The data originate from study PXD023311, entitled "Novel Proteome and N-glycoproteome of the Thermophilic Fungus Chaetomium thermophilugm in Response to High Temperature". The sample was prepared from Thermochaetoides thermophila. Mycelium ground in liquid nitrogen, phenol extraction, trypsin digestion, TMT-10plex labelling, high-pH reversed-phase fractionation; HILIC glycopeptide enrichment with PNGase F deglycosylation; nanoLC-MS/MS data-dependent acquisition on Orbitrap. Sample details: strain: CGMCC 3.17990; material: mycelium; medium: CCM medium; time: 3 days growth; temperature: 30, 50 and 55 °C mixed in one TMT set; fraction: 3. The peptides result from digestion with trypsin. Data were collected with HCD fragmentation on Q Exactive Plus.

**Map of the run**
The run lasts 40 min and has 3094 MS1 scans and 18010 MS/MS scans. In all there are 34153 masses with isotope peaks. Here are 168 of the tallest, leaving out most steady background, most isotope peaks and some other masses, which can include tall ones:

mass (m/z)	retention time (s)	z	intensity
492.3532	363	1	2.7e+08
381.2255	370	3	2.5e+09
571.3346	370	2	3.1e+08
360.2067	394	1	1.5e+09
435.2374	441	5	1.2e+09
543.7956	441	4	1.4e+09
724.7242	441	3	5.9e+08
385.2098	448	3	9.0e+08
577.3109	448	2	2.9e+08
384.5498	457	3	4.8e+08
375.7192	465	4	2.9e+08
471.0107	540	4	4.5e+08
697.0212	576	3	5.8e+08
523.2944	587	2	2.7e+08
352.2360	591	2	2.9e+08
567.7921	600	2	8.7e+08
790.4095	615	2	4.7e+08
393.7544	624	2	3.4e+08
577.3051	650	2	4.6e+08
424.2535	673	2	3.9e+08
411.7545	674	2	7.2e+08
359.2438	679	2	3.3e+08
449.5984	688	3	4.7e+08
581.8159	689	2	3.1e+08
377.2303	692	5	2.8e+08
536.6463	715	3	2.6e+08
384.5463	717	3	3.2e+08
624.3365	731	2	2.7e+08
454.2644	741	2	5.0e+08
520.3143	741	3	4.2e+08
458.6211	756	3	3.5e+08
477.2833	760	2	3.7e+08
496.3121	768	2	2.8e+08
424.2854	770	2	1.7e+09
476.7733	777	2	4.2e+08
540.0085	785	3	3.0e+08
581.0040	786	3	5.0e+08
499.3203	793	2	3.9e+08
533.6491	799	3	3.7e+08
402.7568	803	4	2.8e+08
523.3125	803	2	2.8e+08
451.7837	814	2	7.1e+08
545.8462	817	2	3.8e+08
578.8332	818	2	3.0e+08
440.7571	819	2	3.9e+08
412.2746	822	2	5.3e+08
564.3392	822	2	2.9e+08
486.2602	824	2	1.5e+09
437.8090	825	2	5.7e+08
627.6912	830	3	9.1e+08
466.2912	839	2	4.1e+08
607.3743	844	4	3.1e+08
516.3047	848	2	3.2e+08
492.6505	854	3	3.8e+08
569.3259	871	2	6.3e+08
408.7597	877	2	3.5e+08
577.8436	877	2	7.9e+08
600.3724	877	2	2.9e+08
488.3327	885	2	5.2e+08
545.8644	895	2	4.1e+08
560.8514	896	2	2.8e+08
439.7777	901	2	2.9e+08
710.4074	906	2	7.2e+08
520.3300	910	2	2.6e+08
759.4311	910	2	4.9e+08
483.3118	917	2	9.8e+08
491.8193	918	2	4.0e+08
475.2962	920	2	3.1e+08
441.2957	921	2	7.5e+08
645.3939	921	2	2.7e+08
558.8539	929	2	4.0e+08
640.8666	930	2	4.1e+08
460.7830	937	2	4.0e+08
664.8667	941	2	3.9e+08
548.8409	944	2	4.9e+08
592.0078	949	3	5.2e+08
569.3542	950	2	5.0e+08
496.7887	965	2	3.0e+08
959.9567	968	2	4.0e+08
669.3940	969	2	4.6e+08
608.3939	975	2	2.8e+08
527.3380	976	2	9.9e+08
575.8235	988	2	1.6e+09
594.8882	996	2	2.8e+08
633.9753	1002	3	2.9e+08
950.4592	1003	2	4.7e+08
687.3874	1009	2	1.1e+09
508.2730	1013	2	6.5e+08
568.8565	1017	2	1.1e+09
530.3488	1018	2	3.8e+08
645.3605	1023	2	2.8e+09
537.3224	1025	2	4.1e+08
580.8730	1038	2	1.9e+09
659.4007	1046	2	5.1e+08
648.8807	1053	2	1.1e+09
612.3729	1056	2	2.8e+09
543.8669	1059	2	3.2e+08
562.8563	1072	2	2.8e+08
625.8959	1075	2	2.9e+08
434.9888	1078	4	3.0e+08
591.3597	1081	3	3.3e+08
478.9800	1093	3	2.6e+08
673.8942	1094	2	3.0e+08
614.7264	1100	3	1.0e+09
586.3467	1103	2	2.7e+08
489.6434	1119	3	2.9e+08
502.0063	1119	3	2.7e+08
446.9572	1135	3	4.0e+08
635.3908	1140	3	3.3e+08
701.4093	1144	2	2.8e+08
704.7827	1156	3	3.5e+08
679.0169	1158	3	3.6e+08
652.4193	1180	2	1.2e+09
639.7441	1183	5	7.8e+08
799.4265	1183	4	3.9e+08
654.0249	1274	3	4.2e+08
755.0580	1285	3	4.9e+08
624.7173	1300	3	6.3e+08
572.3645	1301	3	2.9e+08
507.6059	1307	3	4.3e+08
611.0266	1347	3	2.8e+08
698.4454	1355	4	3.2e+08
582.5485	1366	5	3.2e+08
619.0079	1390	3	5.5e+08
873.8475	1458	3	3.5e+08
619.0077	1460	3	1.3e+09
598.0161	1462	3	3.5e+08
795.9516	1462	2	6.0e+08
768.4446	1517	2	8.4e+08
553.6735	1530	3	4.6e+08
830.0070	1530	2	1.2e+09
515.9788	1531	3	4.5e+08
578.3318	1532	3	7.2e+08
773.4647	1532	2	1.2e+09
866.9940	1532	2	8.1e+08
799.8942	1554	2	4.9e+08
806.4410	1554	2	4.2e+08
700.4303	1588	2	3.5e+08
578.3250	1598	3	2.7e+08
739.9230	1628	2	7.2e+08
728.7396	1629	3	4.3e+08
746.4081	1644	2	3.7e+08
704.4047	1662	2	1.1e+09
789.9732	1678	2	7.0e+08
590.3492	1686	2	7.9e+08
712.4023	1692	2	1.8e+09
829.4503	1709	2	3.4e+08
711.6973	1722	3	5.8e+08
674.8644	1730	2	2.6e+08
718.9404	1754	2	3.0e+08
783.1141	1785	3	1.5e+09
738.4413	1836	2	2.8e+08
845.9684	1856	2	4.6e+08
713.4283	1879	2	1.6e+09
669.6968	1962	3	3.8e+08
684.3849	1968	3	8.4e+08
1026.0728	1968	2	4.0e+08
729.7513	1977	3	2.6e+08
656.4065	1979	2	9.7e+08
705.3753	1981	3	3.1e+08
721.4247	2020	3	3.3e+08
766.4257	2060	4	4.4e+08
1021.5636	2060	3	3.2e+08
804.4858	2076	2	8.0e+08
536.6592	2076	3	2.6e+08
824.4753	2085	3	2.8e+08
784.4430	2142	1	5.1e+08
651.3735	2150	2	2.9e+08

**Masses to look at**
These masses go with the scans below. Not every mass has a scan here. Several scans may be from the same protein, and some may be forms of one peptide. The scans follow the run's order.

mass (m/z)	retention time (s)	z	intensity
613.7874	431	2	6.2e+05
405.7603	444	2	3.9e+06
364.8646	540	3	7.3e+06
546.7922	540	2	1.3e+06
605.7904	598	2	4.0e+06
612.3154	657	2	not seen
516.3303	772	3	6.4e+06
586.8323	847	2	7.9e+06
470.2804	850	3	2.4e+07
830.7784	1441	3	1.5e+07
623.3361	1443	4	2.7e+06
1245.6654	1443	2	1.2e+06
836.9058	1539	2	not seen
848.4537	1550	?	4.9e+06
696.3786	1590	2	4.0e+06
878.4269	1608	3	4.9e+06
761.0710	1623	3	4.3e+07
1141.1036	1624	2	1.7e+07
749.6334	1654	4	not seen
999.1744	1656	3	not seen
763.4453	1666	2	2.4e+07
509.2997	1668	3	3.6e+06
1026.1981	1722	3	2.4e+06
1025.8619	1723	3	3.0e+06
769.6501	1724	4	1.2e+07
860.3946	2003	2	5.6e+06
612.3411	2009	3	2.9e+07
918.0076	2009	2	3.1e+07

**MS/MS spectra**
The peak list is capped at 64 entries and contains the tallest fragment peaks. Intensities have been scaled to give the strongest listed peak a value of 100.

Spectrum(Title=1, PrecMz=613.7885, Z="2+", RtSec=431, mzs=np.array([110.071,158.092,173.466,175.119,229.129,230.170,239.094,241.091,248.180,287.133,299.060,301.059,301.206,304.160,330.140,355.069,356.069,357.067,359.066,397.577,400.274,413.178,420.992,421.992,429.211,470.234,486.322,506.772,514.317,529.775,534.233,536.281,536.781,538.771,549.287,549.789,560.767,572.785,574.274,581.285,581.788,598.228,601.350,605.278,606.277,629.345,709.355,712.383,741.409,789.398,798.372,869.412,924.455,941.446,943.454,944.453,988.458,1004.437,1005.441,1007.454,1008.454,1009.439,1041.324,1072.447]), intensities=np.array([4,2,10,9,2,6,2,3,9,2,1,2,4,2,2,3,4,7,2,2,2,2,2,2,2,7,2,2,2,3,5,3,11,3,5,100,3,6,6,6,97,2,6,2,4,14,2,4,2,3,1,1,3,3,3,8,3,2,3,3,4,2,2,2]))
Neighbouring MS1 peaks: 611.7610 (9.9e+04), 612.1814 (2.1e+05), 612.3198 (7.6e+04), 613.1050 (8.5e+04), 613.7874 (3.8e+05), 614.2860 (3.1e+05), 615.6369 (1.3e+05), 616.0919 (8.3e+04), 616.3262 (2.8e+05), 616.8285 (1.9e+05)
Potential peptides: {"[TMT6plex]-AVNDM[Oxidation]M[Oxidation]ER": "90%"}
From: ATP-dependent Clp protease proteolytic subunit (CTHT_0068390, G0SH21, Chaetomium thermophilum)
Assignments: 581.788 is precursor-64^2, 629.345 is b4, 175.119 is y1, 601.350 is a4, 230.170 is tag ion, 534.233 is y4-64, 712.383 is b5-64, 301.206 is b1, 988.458 is b7-64, 400.274 is b2, 605.278 is precursor-17^2, 486.322 is a3, 287.133 is y2-17, 158.092 is y1-17, 304.160 is y2, 598.228 is y4, 514.317 is b3

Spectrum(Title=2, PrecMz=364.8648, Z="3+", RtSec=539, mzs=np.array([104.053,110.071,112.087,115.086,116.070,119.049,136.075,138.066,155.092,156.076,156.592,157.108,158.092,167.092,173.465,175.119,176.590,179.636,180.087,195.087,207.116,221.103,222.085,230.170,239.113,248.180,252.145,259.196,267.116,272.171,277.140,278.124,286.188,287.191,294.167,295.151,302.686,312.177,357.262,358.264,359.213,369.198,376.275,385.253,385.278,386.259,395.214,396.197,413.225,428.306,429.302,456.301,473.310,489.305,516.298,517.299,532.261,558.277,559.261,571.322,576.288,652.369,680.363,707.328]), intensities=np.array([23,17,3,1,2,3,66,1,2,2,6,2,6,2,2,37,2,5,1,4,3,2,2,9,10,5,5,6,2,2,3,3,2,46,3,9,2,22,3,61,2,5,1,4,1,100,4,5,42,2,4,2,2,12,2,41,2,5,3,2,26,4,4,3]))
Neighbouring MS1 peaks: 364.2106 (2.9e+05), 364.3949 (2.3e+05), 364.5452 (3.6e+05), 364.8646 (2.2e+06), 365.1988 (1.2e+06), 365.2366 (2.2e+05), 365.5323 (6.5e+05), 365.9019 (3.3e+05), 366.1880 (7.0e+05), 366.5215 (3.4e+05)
Potential peptides: {"[TMT6plex]-GVMYTHR": "99%"}
From: Uncharacterized protein (CTHT_0070380, G0SHK7, Chaetomium thermophilum)
Assignments: 386.259 is b2, 136.075 is Y immonium, 358.264 is a2, 287.191 is b1, 413.225 is y3, 517.299 is b3, 175.119 is y1, 576.288 is y4, 104.053 is M immonium, 312.177 is y2, 110.071 is H immonium, 489.305 is a3, 239.113 is internal TH, 230.170 is tag ion, 295.151 is y2-17, 259.196 is a1, 156.592 is y2^2, 158.092 is y1-17, 396.197 is y3-17, 558.277 is y4-18, 652.369 is a4, 680.363 is b4, 395.214 is y3-18, 559.261 is y4-17, 112.087 is R-17 immonium, 294.167 is y2-18, 707.328 is y5, 207.116 is y3^2, 221.103 is internal TH-18, 157.108 is y1-18

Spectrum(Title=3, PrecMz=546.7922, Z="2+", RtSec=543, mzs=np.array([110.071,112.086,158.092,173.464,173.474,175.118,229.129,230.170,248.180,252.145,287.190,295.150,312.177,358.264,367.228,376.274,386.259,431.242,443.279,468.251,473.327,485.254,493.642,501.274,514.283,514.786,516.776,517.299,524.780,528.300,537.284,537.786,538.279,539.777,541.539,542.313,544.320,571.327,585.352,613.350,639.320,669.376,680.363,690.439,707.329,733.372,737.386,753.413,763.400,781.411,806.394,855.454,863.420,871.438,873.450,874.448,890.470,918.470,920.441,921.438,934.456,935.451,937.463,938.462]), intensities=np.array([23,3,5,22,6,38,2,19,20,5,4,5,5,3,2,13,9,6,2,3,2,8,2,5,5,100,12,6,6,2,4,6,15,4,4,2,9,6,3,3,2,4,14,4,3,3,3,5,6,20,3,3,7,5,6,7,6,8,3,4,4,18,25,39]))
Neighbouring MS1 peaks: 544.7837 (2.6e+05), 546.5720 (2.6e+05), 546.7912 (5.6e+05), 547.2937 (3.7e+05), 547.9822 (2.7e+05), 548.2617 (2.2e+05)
The same neutral mass as scan 2, in a different charge state and at about the same time. Shared peaks include that scan's b1, b2, b3, b4, y1, y2 and y5.
Potential peptides: {"[TMT6plex]-GVMYTHR": "99%"}
From: Uncharacterized protein (CTHT_0070380, G0SHK7, Chaetomium thermophilum)
Assignments: 175.118 is y1, 110.071 is H immonium, 781.411 is b5, 230.170 is tag ion, 538.279 is precursor-17^2, 680.363 is b4, 386.259 is b2, 918.470 is b6, 537.786 is precursor-18^2, 517.299 is b3, 890.470 is a6, 763.400 is b5-18, 312.177 is y2, 158.092 is y1-17, 295.150 is y2-17, 753.413 is a5, 287.190 is b1, 806.394 is y6, 707.329 is y5, 358.264 is a2, 112.086 is R-17 immonium

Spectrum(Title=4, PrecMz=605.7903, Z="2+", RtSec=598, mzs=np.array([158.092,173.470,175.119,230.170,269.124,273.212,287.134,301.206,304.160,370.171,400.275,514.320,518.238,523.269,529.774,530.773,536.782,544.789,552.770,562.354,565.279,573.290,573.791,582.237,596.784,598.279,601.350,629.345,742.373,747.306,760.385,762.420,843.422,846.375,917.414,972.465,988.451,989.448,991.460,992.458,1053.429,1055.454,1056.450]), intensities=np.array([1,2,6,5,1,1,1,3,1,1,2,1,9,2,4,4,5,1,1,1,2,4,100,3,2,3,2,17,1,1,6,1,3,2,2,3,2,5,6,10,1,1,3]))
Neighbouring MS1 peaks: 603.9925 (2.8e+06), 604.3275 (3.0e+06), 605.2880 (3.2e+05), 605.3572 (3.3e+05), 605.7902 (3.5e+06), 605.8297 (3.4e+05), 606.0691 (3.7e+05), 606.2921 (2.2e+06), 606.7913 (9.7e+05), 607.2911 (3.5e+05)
Compared with scan 1, the neutral mass is about 16.00 Da lighter. The peaks in common include that scan's b1, b2, b3, b4, y1 and y2. Shifted by that mass: scan 1's y4 to 582.237.
Potential peptides: {"[TMT6plex]-AVNDMM[Oxidation]ER": "95%"}
From: ATP-dependent Clp protease proteolytic subunit (CTHT_0068390, G0SH21, Chaetomium thermophilum)
Assignments: 573.791 is precursor-64^2, 629.345 is b4, 518.238 is y4-64, 175.119 is y1, 760.385 is b5, 230.170 is tag ion, 582.237 is y4, 301.206 is b1, 972.465 is b7-64, 843.422 is b6-64, 846.375 is y7-64, 596.784 is precursor-18^2, 400.275 is b2, 601.350 is a4, 304.160 is y2, 158.092 is y1-17, 747.306 is y6-64, 287.134 is y2-17, 514.320 is b3, 742.373 is b5-18, 273.212 is a1

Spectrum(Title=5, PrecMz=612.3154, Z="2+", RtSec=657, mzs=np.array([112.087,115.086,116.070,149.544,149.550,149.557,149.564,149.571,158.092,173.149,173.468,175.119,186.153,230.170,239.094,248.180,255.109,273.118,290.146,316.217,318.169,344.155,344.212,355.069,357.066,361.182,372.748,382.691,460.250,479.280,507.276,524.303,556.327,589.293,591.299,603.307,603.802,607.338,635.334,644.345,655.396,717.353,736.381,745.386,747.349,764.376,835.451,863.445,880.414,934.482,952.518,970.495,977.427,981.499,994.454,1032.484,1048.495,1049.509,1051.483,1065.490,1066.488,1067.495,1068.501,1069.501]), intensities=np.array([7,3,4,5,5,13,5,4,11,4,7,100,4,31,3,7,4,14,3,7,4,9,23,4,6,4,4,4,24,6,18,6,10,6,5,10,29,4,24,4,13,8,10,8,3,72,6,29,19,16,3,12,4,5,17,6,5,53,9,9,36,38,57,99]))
Potential peptides: {"[TMT6plex]-NYQEVADR": "99%"}
From: Uncharacterized protein (CTHT_0070380, G0SHK7, Chaetomium thermophilum)
Assignments: 175.119 is y1, 764.376 is b4, 1049.509 is b7, 230.170 is tag ion, 863.445 is b5, 603.802 is precursor-17^2, 460.250 is y4, 635.334 is b3, 344.212 is b1, 880.414 is y7, 507.276 is b2, 934.482 is b6, 273.118 is y2-17, 158.092 is y1-17, 736.381 is a4, 603.307 is precursor-18^2, 344.155 is y3-17, 717.353 is y6, 112.087 is R-17 immonium, 316.217 is a1, 589.293 is y5, 479.280 is a2, 1032.484 is b7-17, 835.451 is a5, 607.338 is a3, 361.182 is y3, 290.146 is y2, 747.349 is b4-17

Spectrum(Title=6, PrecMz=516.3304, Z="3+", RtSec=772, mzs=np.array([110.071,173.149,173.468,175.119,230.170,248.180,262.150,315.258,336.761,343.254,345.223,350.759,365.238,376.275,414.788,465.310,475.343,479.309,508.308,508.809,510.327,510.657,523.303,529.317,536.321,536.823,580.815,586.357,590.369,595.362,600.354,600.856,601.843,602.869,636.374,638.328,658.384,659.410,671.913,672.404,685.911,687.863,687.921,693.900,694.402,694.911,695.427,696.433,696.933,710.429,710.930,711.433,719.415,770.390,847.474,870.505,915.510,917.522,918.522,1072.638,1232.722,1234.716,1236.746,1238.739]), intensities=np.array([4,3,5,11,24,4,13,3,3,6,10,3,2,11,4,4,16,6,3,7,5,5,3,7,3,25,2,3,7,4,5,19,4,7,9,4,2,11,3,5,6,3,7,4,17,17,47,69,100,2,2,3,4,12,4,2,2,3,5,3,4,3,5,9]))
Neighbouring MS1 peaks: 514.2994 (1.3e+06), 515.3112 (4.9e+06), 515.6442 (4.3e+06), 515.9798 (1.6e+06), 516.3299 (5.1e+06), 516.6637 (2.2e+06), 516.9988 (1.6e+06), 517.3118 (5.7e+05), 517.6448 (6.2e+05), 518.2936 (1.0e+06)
Potential peptides: {"[TMT6plex]-LK[TMT6plex]QEDVK[TMT6plex]": "99%"}
From: Uncharacterized protein (CTHT_0070380, G0SHK7, Chaetomium thermophilum)
Assignments: 536.823 is b5^2, 230.170 is tag ion, 475.343 is y2, 376.275 is y1, 602.869 is y6^2, 590.369 is y3, 343.254 is b1, 479.309 is b4^2, 510.657 is precursor-17^3, 510.327 is precursor-18^3, 847.474 is y5, 719.415 is y4, 414.788 is b3^2, 350.759 is b2^2, 315.258 is a1, 586.357 is b6^2, 1072.638 is b5

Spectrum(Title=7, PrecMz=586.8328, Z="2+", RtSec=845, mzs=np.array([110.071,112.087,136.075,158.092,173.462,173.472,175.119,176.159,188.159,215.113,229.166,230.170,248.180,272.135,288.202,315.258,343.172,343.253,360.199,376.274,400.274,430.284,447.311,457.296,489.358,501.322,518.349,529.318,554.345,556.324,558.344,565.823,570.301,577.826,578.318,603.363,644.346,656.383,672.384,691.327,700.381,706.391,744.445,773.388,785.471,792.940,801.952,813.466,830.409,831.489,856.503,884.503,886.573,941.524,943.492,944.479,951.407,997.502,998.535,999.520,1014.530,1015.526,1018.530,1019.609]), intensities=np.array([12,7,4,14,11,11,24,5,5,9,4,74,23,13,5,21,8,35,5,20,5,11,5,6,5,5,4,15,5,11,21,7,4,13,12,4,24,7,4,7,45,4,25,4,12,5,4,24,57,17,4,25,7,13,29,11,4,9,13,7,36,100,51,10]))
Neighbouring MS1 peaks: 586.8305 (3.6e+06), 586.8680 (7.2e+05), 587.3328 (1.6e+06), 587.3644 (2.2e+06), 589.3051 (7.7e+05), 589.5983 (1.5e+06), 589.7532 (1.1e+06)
Potential peptides: {"[TMT6plex]-LGEGNLAGGR": "99%"}
From: Uncharacterized protein (CTHT_0052250, G0SDL9, Chaetomium thermophilum)
Assignments: 230.170 is tag ion, 830.409 is y9, 700.381 is b5, 343.253 is b1, 884.503 is b7, 175.119 is y1, 813.466 is b6, 644.346 is y7, 315.258 is a1, 529.318 is b3, 158.092 is y1-17, 577.826 is precursor-18^2, 941.524 is b8, 272.135 is y3-17, 578.318 is precursor-17^2, 785.471 is a6, 215.113 is y2-17, 343.172 is y4-17, 112.087 is R-17 immonium, 400.274 is b2, 360.199 is y4, 501.322 is a3, 773.388 is y8, 672.384 is a5, 856.503 is a7, 570.301 is y6-17

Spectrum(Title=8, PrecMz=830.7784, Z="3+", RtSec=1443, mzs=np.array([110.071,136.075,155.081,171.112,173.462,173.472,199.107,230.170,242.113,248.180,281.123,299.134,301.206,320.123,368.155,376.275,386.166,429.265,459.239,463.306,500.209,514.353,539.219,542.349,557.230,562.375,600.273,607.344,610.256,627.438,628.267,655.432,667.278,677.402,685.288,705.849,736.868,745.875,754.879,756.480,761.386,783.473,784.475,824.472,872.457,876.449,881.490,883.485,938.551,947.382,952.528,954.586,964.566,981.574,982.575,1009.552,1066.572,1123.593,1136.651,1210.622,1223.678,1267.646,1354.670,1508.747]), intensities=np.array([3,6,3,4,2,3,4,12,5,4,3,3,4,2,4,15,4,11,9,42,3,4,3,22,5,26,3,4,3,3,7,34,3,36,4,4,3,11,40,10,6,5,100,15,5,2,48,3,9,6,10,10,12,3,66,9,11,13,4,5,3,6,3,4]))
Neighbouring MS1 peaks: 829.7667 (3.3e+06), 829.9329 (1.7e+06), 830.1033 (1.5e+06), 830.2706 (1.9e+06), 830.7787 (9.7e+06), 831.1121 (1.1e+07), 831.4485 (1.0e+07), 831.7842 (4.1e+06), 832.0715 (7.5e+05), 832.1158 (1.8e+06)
Potential peptides: {"[TMT6plex]-AQLLEPTPGSGSGGGAGFDVSK[TMT6plex]": "99%"}
From: Putative GTP-binding protein (CTHT_0028660, G0S7S6, Chaetomium thermophilum)
Assignments: 784.475 is b5, 982.575 is b7, 881.490 is y6, 463.306 is y2, 754.879 is y15^2, 677.402 is y4, 655.432 is b4, 562.375 is y3, 542.349 is b3, 824.472 is y5, 376.275 is y1, 1123.593 is y10, 230.170 is tag ion, 964.566 is b7-18, 745.875 is y15-18^2, 429.265 is b2, 1066.572 is y9, 954.586 is a7, 756.480 is a5, 952.528 is y7, 1009.552 is y8, 1267.646 is y12, 242.113 is internal PGS, 1210.622 is y11, 1508.747 is y15, 514.353 is a3, 386.166 is internal PGSGS, 171.112 is internal PT-28, 1136.651 is b9, 199.107 is internal PT, 301.206 is b1, 1223.678 is b10, 155.081 is internal PG, 627.438 is a4, 1354.670 is y13, 299.134 is internal PGSG, 320.123 is internal GFD

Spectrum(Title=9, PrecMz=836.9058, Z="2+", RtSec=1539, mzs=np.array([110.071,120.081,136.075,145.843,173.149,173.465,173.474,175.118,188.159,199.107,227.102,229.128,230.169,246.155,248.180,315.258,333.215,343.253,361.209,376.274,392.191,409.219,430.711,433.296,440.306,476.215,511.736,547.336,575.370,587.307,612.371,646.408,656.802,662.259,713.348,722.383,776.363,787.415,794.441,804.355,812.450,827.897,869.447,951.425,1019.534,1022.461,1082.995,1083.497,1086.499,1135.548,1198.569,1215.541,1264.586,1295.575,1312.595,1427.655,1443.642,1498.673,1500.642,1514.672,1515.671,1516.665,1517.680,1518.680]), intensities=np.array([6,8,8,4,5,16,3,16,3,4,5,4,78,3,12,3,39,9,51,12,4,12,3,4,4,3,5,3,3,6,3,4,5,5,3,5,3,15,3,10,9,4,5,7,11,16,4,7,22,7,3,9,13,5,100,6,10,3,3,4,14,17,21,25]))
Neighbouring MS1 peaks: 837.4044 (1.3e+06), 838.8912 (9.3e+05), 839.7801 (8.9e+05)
Potential peptides: {"[TMT6plex]-MPEGC[Carbamidomethyl]FALEYAR": "99%"}
From: C-8 sterol isomerase (CTHT_0062240, G0SE32, Chaetomium thermophilum)
Assignments: 1312.595 is y11, 230.169 is tag ion, 361.209 is b1, 333.215 is a1, 1086.499 is y9, 1022.461 is b7, 175.118 is y1, 1264.586 is b9, 409.219 is y3, 804.355 is b5, 1215.541 is y10, 120.081 is F immonium, 136.075 is Y immonium, 951.425 is b6, 1135.548 is b8, 587.307 is b3, 1427.655 is b10, 869.447 is y7, 1295.575 is y11-17, 722.383 is y6, 656.802 is y11^2, 662.259 is internal PEGC[Carbamidomethyl]FA, 227.102 is internal PE, 827.897 is precursor-18^2, 199.107 is internal PE-28, 229.128 is y2-17, 392.191 is y3-17, 776.363 is a5, 246.155 is y2, 1498.673 is b11

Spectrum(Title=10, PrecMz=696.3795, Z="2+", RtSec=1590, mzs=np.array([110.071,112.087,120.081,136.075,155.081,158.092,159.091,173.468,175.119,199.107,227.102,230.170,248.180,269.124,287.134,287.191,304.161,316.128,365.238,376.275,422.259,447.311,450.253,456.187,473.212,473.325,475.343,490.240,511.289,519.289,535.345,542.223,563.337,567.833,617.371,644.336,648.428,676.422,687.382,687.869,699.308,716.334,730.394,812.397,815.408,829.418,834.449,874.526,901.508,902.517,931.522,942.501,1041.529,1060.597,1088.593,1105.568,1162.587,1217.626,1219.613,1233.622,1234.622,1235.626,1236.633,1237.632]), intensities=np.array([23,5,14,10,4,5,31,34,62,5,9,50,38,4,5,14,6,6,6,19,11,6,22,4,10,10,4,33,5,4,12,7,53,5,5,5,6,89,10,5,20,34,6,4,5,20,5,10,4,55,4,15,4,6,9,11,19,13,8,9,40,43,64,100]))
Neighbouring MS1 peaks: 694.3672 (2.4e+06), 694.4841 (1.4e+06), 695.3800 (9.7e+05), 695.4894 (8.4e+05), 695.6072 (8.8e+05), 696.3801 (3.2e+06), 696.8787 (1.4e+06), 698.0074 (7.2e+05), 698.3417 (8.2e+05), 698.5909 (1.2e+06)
Potential peptides: {"[TMT6plex]-GYILPEWER": "99%"}
From: Uncharacterized protein (CTHT_0070380, G0SHK7, Chaetomium thermophilum)
Assignments: 676.422 is b4, 175.119 is y1, 902.517 is b6, 563.337 is b3, 230.170 is tag ion, 716.334 is y5, 490.240 is y3, 159.091 is W immonium, 450.253 is b2, 699.308 is y5-17, 829.418 is y6, 942.501 is y7, 287.191 is b1, 535.345 is a3, 422.259 is a2, 1105.568 is y8, 136.075 is Y immonium, 473.212 is y3-17, 874.526 is a6, 1088.593 is b7, 227.102 is internal PE, 542.223 is internal PEWE, 316.128 is internal EW, 1060.597 is a7, 304.161 is y2, 648.428 is a4, 687.869 is precursor-17^2, 112.087 is R-17 immonium, 199.107 is internal PE-28, 158.092 is y1-17, 287.134 is y2-17, 812.397 is y6-17

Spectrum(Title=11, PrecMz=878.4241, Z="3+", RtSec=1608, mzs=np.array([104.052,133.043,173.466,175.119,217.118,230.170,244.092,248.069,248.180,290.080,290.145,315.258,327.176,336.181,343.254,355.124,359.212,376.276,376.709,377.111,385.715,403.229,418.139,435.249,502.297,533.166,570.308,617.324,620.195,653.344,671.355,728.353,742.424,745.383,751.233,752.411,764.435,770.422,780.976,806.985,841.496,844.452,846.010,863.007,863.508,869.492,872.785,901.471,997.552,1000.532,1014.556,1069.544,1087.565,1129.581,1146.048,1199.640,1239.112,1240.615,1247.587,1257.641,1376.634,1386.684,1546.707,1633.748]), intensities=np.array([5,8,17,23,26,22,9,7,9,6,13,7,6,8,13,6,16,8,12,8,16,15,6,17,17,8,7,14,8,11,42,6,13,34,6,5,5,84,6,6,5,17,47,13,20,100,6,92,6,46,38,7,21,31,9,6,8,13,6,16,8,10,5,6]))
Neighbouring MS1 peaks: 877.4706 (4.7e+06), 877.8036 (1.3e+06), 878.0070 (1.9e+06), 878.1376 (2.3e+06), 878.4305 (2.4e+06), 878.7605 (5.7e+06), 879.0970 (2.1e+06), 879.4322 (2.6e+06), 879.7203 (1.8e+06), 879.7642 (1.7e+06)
Potential peptides: {"[TMT6plex]-EPNTVVMSC[Carbamidomethyl]EQDLGVQDVIDR": "99%"}
From: Putative GTP-binding protein (CTHT_0028660, G0S7S6, Chaetomium thermophilum)
Assignments: 869.492 is b6, 901.471 is y8, 770.422 is b5, 1000.532 is b7, 671.355 is b4, 1014.556 is y9, 745.383 is y6, 1129.581 is y10, 175.119 is y1, 230.170 is tag ion, 1087.565 is b8, 502.297 is y4, 844.452 is y7, 1257.641 is y11, 359.212 is b1, 403.229 is y3, 617.324 is y5, 742.424 is a5, 290.145 is y2, 1240.615 is y11-17, 653.344 is b4-18, 1386.684 is y12, 244.092 is internal QD, 533.166 is internal C[Carbamidomethyl]EQD, 1376.634 is b10, 133.043 is C(cam) immonium, 377.111 is internal SC[Carbamidomethyl]E, 570.308 is b3, 248.069 is internal SC[Carbamidomethyl], 1069.544 is b8-18, 1633.748 is y14, 728.353 is y6-17, 1247.587 is b9, 418.139 is internal C[Carbamidomethyl]EQ, 290.080 is internal C[Carbamidomethyl]E, 752.411 is b5-18, 841.496 is a6, 104.052 is M immonium, 1546.707 is y13

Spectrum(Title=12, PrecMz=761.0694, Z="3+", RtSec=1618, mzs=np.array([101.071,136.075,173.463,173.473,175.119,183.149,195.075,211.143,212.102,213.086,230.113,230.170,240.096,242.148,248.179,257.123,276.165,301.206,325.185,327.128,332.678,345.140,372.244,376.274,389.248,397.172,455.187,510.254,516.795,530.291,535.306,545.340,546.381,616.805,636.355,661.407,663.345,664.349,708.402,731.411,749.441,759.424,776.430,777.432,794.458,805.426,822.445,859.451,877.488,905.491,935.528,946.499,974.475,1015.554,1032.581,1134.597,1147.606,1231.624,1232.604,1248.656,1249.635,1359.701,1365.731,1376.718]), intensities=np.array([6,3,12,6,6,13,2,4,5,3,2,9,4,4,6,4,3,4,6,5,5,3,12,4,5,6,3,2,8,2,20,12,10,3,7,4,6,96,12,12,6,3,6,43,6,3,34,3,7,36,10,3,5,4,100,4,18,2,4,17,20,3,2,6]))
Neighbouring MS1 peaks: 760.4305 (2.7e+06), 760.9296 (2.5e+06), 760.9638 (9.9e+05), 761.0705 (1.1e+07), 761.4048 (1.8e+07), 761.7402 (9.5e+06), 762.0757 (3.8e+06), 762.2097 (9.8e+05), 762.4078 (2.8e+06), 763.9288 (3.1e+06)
Potential peptides: {"[TMT6plex]-AAYELQQTDPINYGVLTR": "99%"}
From: Gamma-butyrobetaine hydroxylase-like protein (CTHT_0019990, G0S378, Chaetomium thermophilum)
Assignments: 1032.581 is y9, 664.349 is b4, 777.432 is b5, 905.491 is b6, 822.445 is y7, 535.306 is b3, 1147.606 is y10, 1248.656 is y11, 183.149 is internal PI-28, 545.340 is y5, 708.402 is y6, 372.244 is b2, 935.528 is y8, 230.170 is tag ion, 516.795 is y9^2, 636.355 is a4, 101.071 is Q immonium, 749.441 is a5, 175.119 is y1, 325.185 is internal PIN, 1376.718 is y12, 212.102 is internal QT-18, 389.248 is y3, 327.128 is internal QTD-18, 242.148 is internal LQ, 301.206 is b1, 1134.597 is b8, 257.123 is internal QQ, 211.143 is internal PI, 1232.604 is b9-17, 213.086 is internal DP, 276.165 is y2, 759.424 is b5-18, 136.075 is Y immonium, 805.426 is y7-17, 345.140 is internal QTD, 1231.624 is b9-18, 230.113 is internal QT

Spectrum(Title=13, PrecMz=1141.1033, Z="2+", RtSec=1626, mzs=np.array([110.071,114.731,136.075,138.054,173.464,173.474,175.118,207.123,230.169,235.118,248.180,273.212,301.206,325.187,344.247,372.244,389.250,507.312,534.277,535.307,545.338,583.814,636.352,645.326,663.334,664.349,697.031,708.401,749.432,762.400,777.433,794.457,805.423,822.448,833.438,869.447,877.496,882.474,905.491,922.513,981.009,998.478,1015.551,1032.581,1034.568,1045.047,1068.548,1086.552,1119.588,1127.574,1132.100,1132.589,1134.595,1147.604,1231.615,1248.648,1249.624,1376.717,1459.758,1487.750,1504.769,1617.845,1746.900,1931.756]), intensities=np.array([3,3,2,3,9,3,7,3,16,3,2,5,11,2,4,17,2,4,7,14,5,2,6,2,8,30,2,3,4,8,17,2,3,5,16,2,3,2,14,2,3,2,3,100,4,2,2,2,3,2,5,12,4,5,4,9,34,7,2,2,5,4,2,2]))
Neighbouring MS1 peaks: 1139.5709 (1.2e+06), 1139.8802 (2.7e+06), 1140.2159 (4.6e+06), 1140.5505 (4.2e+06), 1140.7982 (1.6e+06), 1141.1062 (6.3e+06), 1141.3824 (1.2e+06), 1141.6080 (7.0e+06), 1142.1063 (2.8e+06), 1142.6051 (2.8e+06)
The same neutral mass as scan 12, at another charge and at about the same time. Shared peaks include scan 12's y3, y5, y6, y7, y9, y10, y11 and y12.
Potential peptides: {"[TMT6plex]-AAYELQQTDPINYGVLTR": "99%"}
From: Gamma-butyrobetaine hydroxylase-like protein (CTHT_0019990, G0S378, Chaetomium thermophilum)
Assignments: 1032.581 is y9, 1249.624 is b9, 664.349 is b4, 777.433 is b5, 372.244 is b2, 230.169 is tag ion, 905.491 is b6, 535.307 is b3, 1132.589 is precursor-17^2, 301.206 is b1, 1248.648 is y11, 1376.717 is y12, 175.118 is y1, 636.352 is a4, 1504.769 is y13, 822.448 is y7, 273.212 is a1, 545.338 is y5, 1132.100 is precursor-18^2, 1147.604 is y10, 344.247 is a2, 507.312 is a3, 1231.615 is b9-18, 1134.595 is b8, 1617.845 is y14, 749.432 is a5, 708.401 is y6, 877.496 is a6, 805.423 is y7-17, 1487.750 is y13-17, 389.250 is y3, 1746.900 is y15, 1459.758 is b11, 136.075 is Y immonium, 325.187 is internal PIN

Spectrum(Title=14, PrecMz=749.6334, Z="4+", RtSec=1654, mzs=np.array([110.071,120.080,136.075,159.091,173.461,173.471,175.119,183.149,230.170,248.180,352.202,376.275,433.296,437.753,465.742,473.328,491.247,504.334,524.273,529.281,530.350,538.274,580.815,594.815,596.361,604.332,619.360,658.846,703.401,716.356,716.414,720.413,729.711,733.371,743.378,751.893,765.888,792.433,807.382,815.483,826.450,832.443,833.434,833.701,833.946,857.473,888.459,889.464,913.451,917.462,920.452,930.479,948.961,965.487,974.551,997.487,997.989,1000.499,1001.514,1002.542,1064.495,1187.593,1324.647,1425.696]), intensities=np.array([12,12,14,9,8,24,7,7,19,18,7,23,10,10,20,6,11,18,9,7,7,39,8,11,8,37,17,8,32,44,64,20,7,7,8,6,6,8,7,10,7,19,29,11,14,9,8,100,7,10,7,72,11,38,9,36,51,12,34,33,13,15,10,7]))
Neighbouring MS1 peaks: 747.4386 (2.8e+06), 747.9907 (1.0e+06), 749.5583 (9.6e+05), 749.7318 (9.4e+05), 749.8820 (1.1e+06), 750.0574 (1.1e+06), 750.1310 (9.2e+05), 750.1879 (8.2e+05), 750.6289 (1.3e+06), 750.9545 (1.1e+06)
Potential peptides: {"[TMT6plex]-C[Carbamidomethyl]TIVEGLPGGPIM[Oxidation]THWAPPFQGTQR": "99%"}
From: Gamma-butyrobetaine hydroxylase-like protein (CTHT_0019990, G0S378, Chaetomium thermophilum)
Assignments: 889.464 is b6, 930.479 is y8, 997.989 is y18^2 M+1, 965.487 is y18-64^2, 604.332 is b3, 997.487 is y18^2, 1001.514 is y9, 1002.542 is b7, 703.401 is b4, 833.434 is y7, 465.742 is y8^2, 230.170 is tag ion, 832.443 is b5, 1187.593 is y10, 110.071 is H immonium, 120.080 is F immonium, 491.247 is b2, 948.961 is y17^2, 1324.647 is y11, 159.091 is W immonium, 974.551 is a7, 175.119 is y1, 920.452 is y16^2, 913.451 is y8-17, 1425.696 is y12

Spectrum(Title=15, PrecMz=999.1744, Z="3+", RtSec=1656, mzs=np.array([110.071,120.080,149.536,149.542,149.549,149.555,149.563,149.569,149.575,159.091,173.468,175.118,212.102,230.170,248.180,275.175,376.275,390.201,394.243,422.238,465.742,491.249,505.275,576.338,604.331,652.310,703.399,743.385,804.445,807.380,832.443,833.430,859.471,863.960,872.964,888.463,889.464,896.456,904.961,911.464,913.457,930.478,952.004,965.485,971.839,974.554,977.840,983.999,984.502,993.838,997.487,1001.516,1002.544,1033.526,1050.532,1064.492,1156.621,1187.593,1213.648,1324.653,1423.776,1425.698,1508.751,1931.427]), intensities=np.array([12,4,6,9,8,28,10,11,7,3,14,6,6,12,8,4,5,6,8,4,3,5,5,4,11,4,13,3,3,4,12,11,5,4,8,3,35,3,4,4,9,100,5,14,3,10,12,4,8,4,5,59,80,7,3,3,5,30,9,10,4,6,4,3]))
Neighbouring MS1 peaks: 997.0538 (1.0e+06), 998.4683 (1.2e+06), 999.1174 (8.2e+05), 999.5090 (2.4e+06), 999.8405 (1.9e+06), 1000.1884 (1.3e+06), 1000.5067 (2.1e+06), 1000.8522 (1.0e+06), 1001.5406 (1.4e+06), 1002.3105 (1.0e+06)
The same neutral mass as scan 14, at another charge and at about the same time. Recurring here: that scan's y7, y8, y8^2, y9, y10, y11, y12 and y18^2.
Potential peptides: {"[TMT6plex]-C[Carbamidomethyl]TIVEGLPGGPIM[Oxidation]THWAPPFQGTQR": "99%"}
From: Gamma-butyrobetaine hydroxylase-like protein (CTHT_0019990, G0S378, Chaetomium thermophilum)
Assignments: 930.478 is y8, 1002.544 is b7, 1001.516 is y9, 889.464 is b6, 1187.593 is y10, 965.485 is y18-64^2, 703.399 is b4, 977.840 is precursor-64^3, 832.443 is b5, 110.071 is H immonium, 230.170 is tag ion, 833.430 is y7, 604.331 is b3, 1324.653 is y11, 974.554 is a7, 913.457 is y8-17, 1213.648 is b10, 1033.526 is b17^2, 390.201 is b1, 1425.698 is y12, 175.118 is y1, 212.102 is internal PGG, 1156.621 is b9, 491.249 is b2, 997.487 is y18^2, 422.238 is internal PGGPI, 904.961 is b15^2, 576.338 is a3, 120.080 is F immonium, 1423.776 is b12, 159.091 is W immonium, 804.445 is a5, 465.742 is y8^2

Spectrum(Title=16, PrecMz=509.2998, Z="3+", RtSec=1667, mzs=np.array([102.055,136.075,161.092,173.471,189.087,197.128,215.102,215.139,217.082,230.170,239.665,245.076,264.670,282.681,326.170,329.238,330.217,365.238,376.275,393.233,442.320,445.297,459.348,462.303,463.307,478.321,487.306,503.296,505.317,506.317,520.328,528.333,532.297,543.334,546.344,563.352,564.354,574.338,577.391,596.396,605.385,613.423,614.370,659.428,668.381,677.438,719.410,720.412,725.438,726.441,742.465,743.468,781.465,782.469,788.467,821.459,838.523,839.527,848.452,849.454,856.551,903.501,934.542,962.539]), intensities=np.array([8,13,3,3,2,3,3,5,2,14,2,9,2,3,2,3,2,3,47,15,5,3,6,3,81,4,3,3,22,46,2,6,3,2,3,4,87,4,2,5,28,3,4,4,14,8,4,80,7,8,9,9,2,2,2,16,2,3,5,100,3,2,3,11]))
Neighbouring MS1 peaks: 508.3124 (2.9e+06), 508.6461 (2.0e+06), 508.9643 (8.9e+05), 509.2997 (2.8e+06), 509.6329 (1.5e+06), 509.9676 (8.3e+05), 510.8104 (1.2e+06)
Potential peptides: {"[TMT6plex]-YIVDELTSK[TMT6plex]": "99%"}
From: C-8 sterol isomerase (CTHT_0062240, G0SE32, Chaetomium thermophilum)
Assignments: 849.454 is b5, 564.354 is y3, 463.307 is y2, 720.412 is b4, 376.275 is y1, 506.317 is b2, 605.385 is b3, 821.459 is a5, 393.233 is b1, 230.170 is tag ion, 136.075 is Y immonium, 962.539 is b6, 245.076 is internal DE, 102.055 is E immonium, 677.438 is y4, 215.139 is internal LT, 659.428 is y4-18, 478.321 is a2, 503.296 is precursor-18^3, 546.344 is y3-18, 445.297 is y2-18, 215.102 is internal VD, 197.128 is internal LT-18, 282.681 is y3^2, 934.542 is a6, 161.092 is internal TS-28, 365.238 is a1, 577.391 is a3, 330.217 is y4-18^2, 788.467 is y5-18, 903.501 is y6-18, 189.087 is internal TS, 217.082 is internal DE-28

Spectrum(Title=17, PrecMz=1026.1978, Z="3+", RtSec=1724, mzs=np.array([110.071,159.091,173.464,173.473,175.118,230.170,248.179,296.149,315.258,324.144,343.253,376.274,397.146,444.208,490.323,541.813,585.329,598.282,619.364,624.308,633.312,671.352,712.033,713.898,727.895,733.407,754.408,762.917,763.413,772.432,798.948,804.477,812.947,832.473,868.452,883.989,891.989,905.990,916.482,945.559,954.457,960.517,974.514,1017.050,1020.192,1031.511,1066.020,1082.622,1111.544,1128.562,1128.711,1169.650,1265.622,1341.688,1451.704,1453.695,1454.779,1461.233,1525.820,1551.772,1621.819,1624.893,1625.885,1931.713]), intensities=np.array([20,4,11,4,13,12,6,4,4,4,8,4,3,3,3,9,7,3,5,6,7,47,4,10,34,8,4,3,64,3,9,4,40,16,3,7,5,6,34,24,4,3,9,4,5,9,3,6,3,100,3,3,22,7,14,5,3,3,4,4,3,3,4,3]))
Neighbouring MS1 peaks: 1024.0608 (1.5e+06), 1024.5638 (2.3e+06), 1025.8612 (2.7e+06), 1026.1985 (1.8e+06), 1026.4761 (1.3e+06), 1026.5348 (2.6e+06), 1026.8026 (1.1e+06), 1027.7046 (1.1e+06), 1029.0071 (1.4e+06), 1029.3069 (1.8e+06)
Potential peptides: {"[TMT6plex]-LFEGGVLHSGDLAVWHPDGSIQIQDR as its M+1 isotope": "99%"}
From: Uncharacterized protein (CTHT_0070380, G0SHK7, Chaetomium thermophilum)
Assignments: 1128.562 is y10, 763.413 is b13^2, 671.352 is b11^2, 812.947 is b14^2, 916.482 is y8, 727.895 is b12^2, 945.559 is b7, 1265.622 is y11, 110.071 is H immonium, 832.473 is b6, 1451.704 is y12, 175.118 is y1, 230.170 is tag ion, 1031.511 is y9, 541.813 is b8^2, 974.514 is b16^2, 343.253 is b1, 733.407 is b5, 585.329 is b9^2, 1341.688 is b11, 633.312 is y11^2, 1082.622 is b8, 624.308 is y11-18^2, 905.990 is b15^2, 619.364 is b3, 1020.192 is precursor-17^3, 324.144 is internal WH, 1525.820 is b13, 315.258 is a1, 296.149 is internal WH-28, 1625.885 is b14 M+1, 159.091 is W immonium, 804.477 is a6, 1454.779 is b12, 1111.544 is y10-17, 1169.650 is b9, 598.282 is internal PDGSIQ, 397.146 is internal HSGD, 1621.819 is y14, 1066.020 is y19^2, 490.323 is b2, 772.432 is y6, 1624.893 is b14

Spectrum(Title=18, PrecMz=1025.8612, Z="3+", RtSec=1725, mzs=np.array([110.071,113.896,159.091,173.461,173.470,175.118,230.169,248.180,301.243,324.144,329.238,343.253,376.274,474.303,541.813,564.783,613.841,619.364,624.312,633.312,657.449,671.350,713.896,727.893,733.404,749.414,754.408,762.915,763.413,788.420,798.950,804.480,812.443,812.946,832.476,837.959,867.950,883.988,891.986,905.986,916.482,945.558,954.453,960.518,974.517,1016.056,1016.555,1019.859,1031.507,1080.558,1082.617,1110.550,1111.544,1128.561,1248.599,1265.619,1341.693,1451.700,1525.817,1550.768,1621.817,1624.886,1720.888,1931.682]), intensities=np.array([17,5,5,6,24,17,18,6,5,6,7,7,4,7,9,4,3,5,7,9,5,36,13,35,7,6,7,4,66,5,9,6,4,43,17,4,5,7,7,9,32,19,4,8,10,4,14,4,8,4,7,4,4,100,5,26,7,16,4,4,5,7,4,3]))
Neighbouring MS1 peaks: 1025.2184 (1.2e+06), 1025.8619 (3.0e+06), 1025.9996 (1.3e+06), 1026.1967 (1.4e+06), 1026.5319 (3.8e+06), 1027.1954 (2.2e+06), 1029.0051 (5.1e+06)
Potential peptides: {"[TMT6plex]-LFEGGVLHSGDLAVWHPDGSIQIQDR": "99%"}
From: Uncharacterized protein (CTHT_0070380, G0SHK7, Chaetomium thermophilum)
Assignments: 1128.561 is y10, 763.413 is b13^2, 812.946 is b14^2, 671.350 is b11^2, 727.893 is b12^2, 916.482 is y8, 1265.619 is y11, 945.558 is b7, 230.169 is tag ion, 832.476 is b6, 110.071 is H immonium, 175.118 is y1, 1451.700 is y12, 974.517 is b16^2, 541.813 is b8^2, 905.986 is b15^2, 633.312 is y11^2, 1031.507 is y9, 343.253 is b1, 733.404 is b5, 1624.886 is b14, 1341.693 is b11, 624.312 is y11-18^2, 1082.617 is b8, 324.144 is internal WH, 804.480 is a6, 1248.599 is y11-17, 619.364 is b3, 1621.817 is y14, 867.950 is y15^2, 159.091 is W immonium, 1550.768 is y13, 564.783 is y10^2, 1525.817 is b13, 1080.558 is b18^2, 1111.544 is y10-17, 1110.550 is y10-18, 1019.859 is precursor-18^3, 613.841 is b10^2

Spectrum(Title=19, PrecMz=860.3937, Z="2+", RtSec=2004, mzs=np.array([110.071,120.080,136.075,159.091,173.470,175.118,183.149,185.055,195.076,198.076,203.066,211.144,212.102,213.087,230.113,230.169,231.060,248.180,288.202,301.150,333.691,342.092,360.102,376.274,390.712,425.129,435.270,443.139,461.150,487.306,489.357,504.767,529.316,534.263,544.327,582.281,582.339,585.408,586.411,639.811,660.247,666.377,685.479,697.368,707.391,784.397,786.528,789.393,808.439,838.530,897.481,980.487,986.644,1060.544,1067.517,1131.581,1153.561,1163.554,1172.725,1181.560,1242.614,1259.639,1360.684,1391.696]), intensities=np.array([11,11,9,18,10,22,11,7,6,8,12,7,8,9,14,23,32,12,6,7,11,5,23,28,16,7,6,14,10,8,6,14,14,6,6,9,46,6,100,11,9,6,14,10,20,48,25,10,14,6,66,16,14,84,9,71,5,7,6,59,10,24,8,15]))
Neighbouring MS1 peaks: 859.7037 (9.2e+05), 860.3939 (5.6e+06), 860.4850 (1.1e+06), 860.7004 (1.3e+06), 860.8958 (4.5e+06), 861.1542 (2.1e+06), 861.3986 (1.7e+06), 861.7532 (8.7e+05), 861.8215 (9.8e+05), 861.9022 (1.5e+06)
Potential peptides: {"DDETQAYLSDFFIR": "99%"}
From: Importin N-terminal domain-containing protein (CTHT_0036850, G0S7M4, Chaetomium thermophilum)
Assignments: 1060.544 is y8, 1131.581 is y9, 897.481 is y7, 784.397 is y6, 582.339 is y4, 231.060 is b2, 1259.639 is y10, 360.102 is b3, 175.118 is y1, 230.113 is internal TQ, 443.139 is b4-18, 203.066 is a2, 120.080 is F immonium, 1242.614 is y10-17, 461.150 is b4, 697.368 is y5, 136.075 is Y immonium, 660.247 is b6, 1360.684 is y11, 212.102 is internal TQ-18, 301.150 is internal TQA, 435.270 is y3, 288.202 is y2, 342.092 is b3-18

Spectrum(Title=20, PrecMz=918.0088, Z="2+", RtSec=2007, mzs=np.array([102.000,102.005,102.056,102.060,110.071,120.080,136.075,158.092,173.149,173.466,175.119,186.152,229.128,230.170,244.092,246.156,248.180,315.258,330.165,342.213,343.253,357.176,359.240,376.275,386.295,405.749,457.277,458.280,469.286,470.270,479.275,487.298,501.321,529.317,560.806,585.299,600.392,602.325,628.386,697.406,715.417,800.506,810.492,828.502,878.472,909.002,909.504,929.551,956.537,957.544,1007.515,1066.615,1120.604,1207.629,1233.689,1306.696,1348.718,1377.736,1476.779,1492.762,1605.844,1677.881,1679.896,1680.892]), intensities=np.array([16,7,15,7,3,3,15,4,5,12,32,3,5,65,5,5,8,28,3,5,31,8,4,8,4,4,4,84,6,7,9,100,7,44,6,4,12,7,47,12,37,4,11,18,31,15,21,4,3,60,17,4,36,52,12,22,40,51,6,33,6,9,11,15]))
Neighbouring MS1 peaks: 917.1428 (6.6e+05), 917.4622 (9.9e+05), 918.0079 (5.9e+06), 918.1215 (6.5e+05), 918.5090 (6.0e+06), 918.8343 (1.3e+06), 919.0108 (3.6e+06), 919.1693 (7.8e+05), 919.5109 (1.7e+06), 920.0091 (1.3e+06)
Potential peptides: {"[TMT6plex]-IDAVSIEYLDQLAR": "99%"}
From: Putative GTP-binding protein (CTHT_0028660, G0S7S6, Chaetomium thermophilum)
Assignments: 487.298 is y4, 458.280 is b2, 230.170 is tag ion, 957.544 is b7, 1207.629 is y10, 1377.736 is y12, 628.386 is b4, 529.317 is b3, 1348.718 is b10, 715.417 is b5, 1120.604 is b8, 1492.762 is y13, 175.119 is y1, 878.472 is y7, 343.253 is b1, 315.258 is a1, 1306.696 is y11, 909.504 is precursor-18^2 M+1, 828.502 is b6, 1007.515 is y8, 136.075 is Y immonium, 909.002 is precursor-18^2, 102.056 is E immonium, 600.392 is a4, 697.406 is b5-18, 1233.689 is b9, 810.492 is b6-18, 357.176 is internal LDQ, 602.325 is y5, 501.321 is a3, 470.270 is y4-17, 1476.779 is b11, 560.806 is y9^2, 469.286 is y4-18, 229.128 is y2-17, 246.156 is y2, 342.213 is y3-17, 244.092 is internal DQ, 929.551 is a7, 359.240 is y3, 158.092 is y1-17, 585.299 is y5-17, 800.506 is a6, 330.165 is internal SIE

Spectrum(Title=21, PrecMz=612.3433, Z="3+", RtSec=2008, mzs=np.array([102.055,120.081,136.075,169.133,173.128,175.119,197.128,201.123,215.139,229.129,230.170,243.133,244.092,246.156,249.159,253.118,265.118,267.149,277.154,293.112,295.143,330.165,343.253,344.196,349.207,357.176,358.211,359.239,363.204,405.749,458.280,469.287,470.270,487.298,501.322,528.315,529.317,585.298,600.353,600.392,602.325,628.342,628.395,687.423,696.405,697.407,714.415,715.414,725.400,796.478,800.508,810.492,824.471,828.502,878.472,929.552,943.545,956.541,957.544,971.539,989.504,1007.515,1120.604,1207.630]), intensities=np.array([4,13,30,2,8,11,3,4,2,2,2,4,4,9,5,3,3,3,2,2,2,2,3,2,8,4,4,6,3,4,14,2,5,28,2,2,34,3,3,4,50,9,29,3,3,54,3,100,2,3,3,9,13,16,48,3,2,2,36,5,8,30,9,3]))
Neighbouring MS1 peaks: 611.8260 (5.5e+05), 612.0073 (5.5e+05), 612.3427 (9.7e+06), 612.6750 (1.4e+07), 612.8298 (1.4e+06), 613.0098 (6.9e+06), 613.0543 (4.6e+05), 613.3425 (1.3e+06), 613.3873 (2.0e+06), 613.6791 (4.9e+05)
Same neutral mass as scan 20, in a different charge state and at about the same time. The peaks in common include scan 20's y1, y2, y3, y4, y5, y7, y8 and y10.
Potential peptides: {"[TMT6plex]-IDAVSIEYLDQLAR": "99%"}
From: Putative GTP-binding protein (CTHT_0028660, G0S7S6, Chaetomium thermophilum)
Assignments: 715.414 is b5, 697.407 is b5-18, 602.325 is y5, 878.472 is y7, 957.544 is b7, 529.317 is b3, 1007.515 is y8, 136.075 is Y immonium, 487.298 is y4, 828.502 is b6, 458.280 is b2, 175.119 is y1, 810.492 is b6-18, 1120.604 is b8, 246.156 is y2, 989.504 is y8-18, 173.128 is internal SI-28, 359.239 is y3, 470.270 is y4-17, 249.159 is internal YL-28, 357.176 is internal LDQ, 201.123 is internal SI, 102.055 is E immonium, 358.211 is y6^2, 244.092 is internal DQ, 243.133 is internal IE, 265.118 is internal EY-28, 687.423 is a5, 1207.630 is y10, 343.253 is b1, 800.508 is a6, 585.298 is y5-17, 929.552 is a7, 330.165 is internal SIE, 230.170 is tag ion, 501.322 is a3, 215.139 is internal IE-28, 293.112 is internal EY, 277.154 is internal YL, 229.129 is y2-17, 469.287 is y4-18

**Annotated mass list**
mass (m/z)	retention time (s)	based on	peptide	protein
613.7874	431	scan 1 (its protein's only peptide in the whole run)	[TMT6plex]-AVNDM[Oxidation]M[Oxidation]ER	ATP-dependent Clp protease proteolytic subunit (G0SH21) (rests on one peptide)
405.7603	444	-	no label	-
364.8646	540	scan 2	[TMT6plex]-GVMYTHR	Uncharacterized protein (G0SHK7)
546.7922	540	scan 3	[TMT6plex]-GVMYTHR	Uncharacterized protein (G0SHK7)
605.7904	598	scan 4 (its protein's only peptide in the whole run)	[TMT6plex]-AVNDMM[Oxidation]ER	ATP-dependent Clp protease proteolytic subunit (G0SH21) (rests on one peptide)
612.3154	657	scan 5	[TMT6plex]-NYQEVADR	Uncharacterized protein (G0SHK7)
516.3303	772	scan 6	[TMT6plex]-LK[TMT6plex]QEDVK[TMT6plex]	Uncharacterized protein (G0SHK7)
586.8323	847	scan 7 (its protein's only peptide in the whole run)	[TMT6plex]-LGEGNLAGGR	Uncharacterized protein (G0SDL9) (rests on one peptide)
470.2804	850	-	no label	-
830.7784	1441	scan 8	[TMT6plex]-AQLLEPTPGSGSGGGAGFDVSK[TMT6plex]	Putative GTP-binding protein (G0S7S6)
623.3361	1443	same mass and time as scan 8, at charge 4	[TMT6plex]-AQLLEPTPGSGSGGGAGFDVSK[TMT6plex]	Putative GTP-binding protein (G0S7S6)
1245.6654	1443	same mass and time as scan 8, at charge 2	[TMT6plex]-AQLLEPTPGSGSGGGAGFDVSK[TMT6plex]	Putative GTP-binding protein (G0S7S6)
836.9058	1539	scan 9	[TMT6plex]-MPEGC[Carbamidomethyl]FALEYAR	C-8 sterol isomerase (G0SE32)
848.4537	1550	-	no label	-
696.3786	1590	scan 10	[TMT6plex]-GYILPEWER	Uncharacterized protein (G0SHK7)
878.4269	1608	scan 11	[TMT6plex]-EPNTVVMSC[Carbamidomethyl]EQDLGVQDVIDR	Putative GTP-binding protein (G0S7S6)
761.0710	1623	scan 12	[TMT6plex]-AAYELQQTDPINYGVLTR	Gamma-butyrobetaine hydroxylase-like protein (G0S378)
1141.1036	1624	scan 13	[TMT6plex]-AAYELQQTDPINYGVLTR	Gamma-butyrobetaine hydroxylase-like protein (G0S378)
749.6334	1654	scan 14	[TMT6plex]-C[Carbamidomethyl]TIVEGLPGGPIM[Oxidation]THWAPPFQGTQR	Gamma-butyrobetaine hydroxylase-like protein (G0S378)
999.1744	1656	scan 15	[TMT6plex]-C[Carbamidomethyl]TIVEGLPGGPIM[Oxidation]THWAPPFQGTQR	Gamma-butyrobetaine hydroxylase-like protein (G0S378)
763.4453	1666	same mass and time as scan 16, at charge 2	[TMT6plex]-YIVDELTSK[TMT6plex]	C-8 sterol isomerase (G0SE32)
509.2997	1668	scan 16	[TMT6plex]-YIVDELTSK[TMT6plex]	C-8 sterol isomerase (G0SE32)
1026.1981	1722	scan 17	[TMT6plex]-LFEGGVLHSGDLAVWHPDGSIQIQDR as its M+1 isotope	Uncharacterized protein (G0SHK7)
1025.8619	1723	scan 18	[TMT6plex]-LFEGGVLHSGDLAVWHPDGSIQIQDR	Uncharacterized protein (G0SHK7)
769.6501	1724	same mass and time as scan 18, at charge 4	[TMT6plex]-LFEGGVLHSGDLAVWHPDGSIQIQDR	Uncharacterized protein (G0SHK7)
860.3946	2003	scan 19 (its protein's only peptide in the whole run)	DDETQAYLSDFFIR	Importin N-terminal domain-containing protein (G0S7M4) (rests on one peptide)
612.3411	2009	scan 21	[TMT6plex]-IDAVSIEYLDQLAR	Putative GTP-binding protein (G0S7S6)
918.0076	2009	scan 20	[TMT6plex]-IDAVSIEYLDQLAR	Putative GTP-binding protein (G0S7S6)

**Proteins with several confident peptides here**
- Scans 2, 3, 5, 6, 10, 17 and 18: 5 peptides of Uncharacterized protein (CTHT_0070380, G0SHK7, Chaetomium thermophilum). These scans cover residues 65-72, 119-125, 223-229, 364-372 and 441-466 of its 582 residues.
- Scans 8, 11, 20 and 21: 3 peptides of Putative GTP-binding protein (CTHT_0028660, G0S7S6, Chaetomium thermophilum). These scans cover residues 40-61 and 252-286 of its 371 residues.
- Scans 9 and 16: 2 peptides of C-8 sterol isomerase (CTHT_0062240, G0SE32, Chaetomium thermophilum). These scans cover residues 83-91 and 187-198 of its 242 residues.
- Scans 12, 13, 14 and 15: 2 peptides of Gamma-butyrobetaine hydroxylase-like protein (CTHT_0019990, G0S378, Chaetomium thermophilum). These scans cover residues 392-409 and 428-452 of its 617 residues.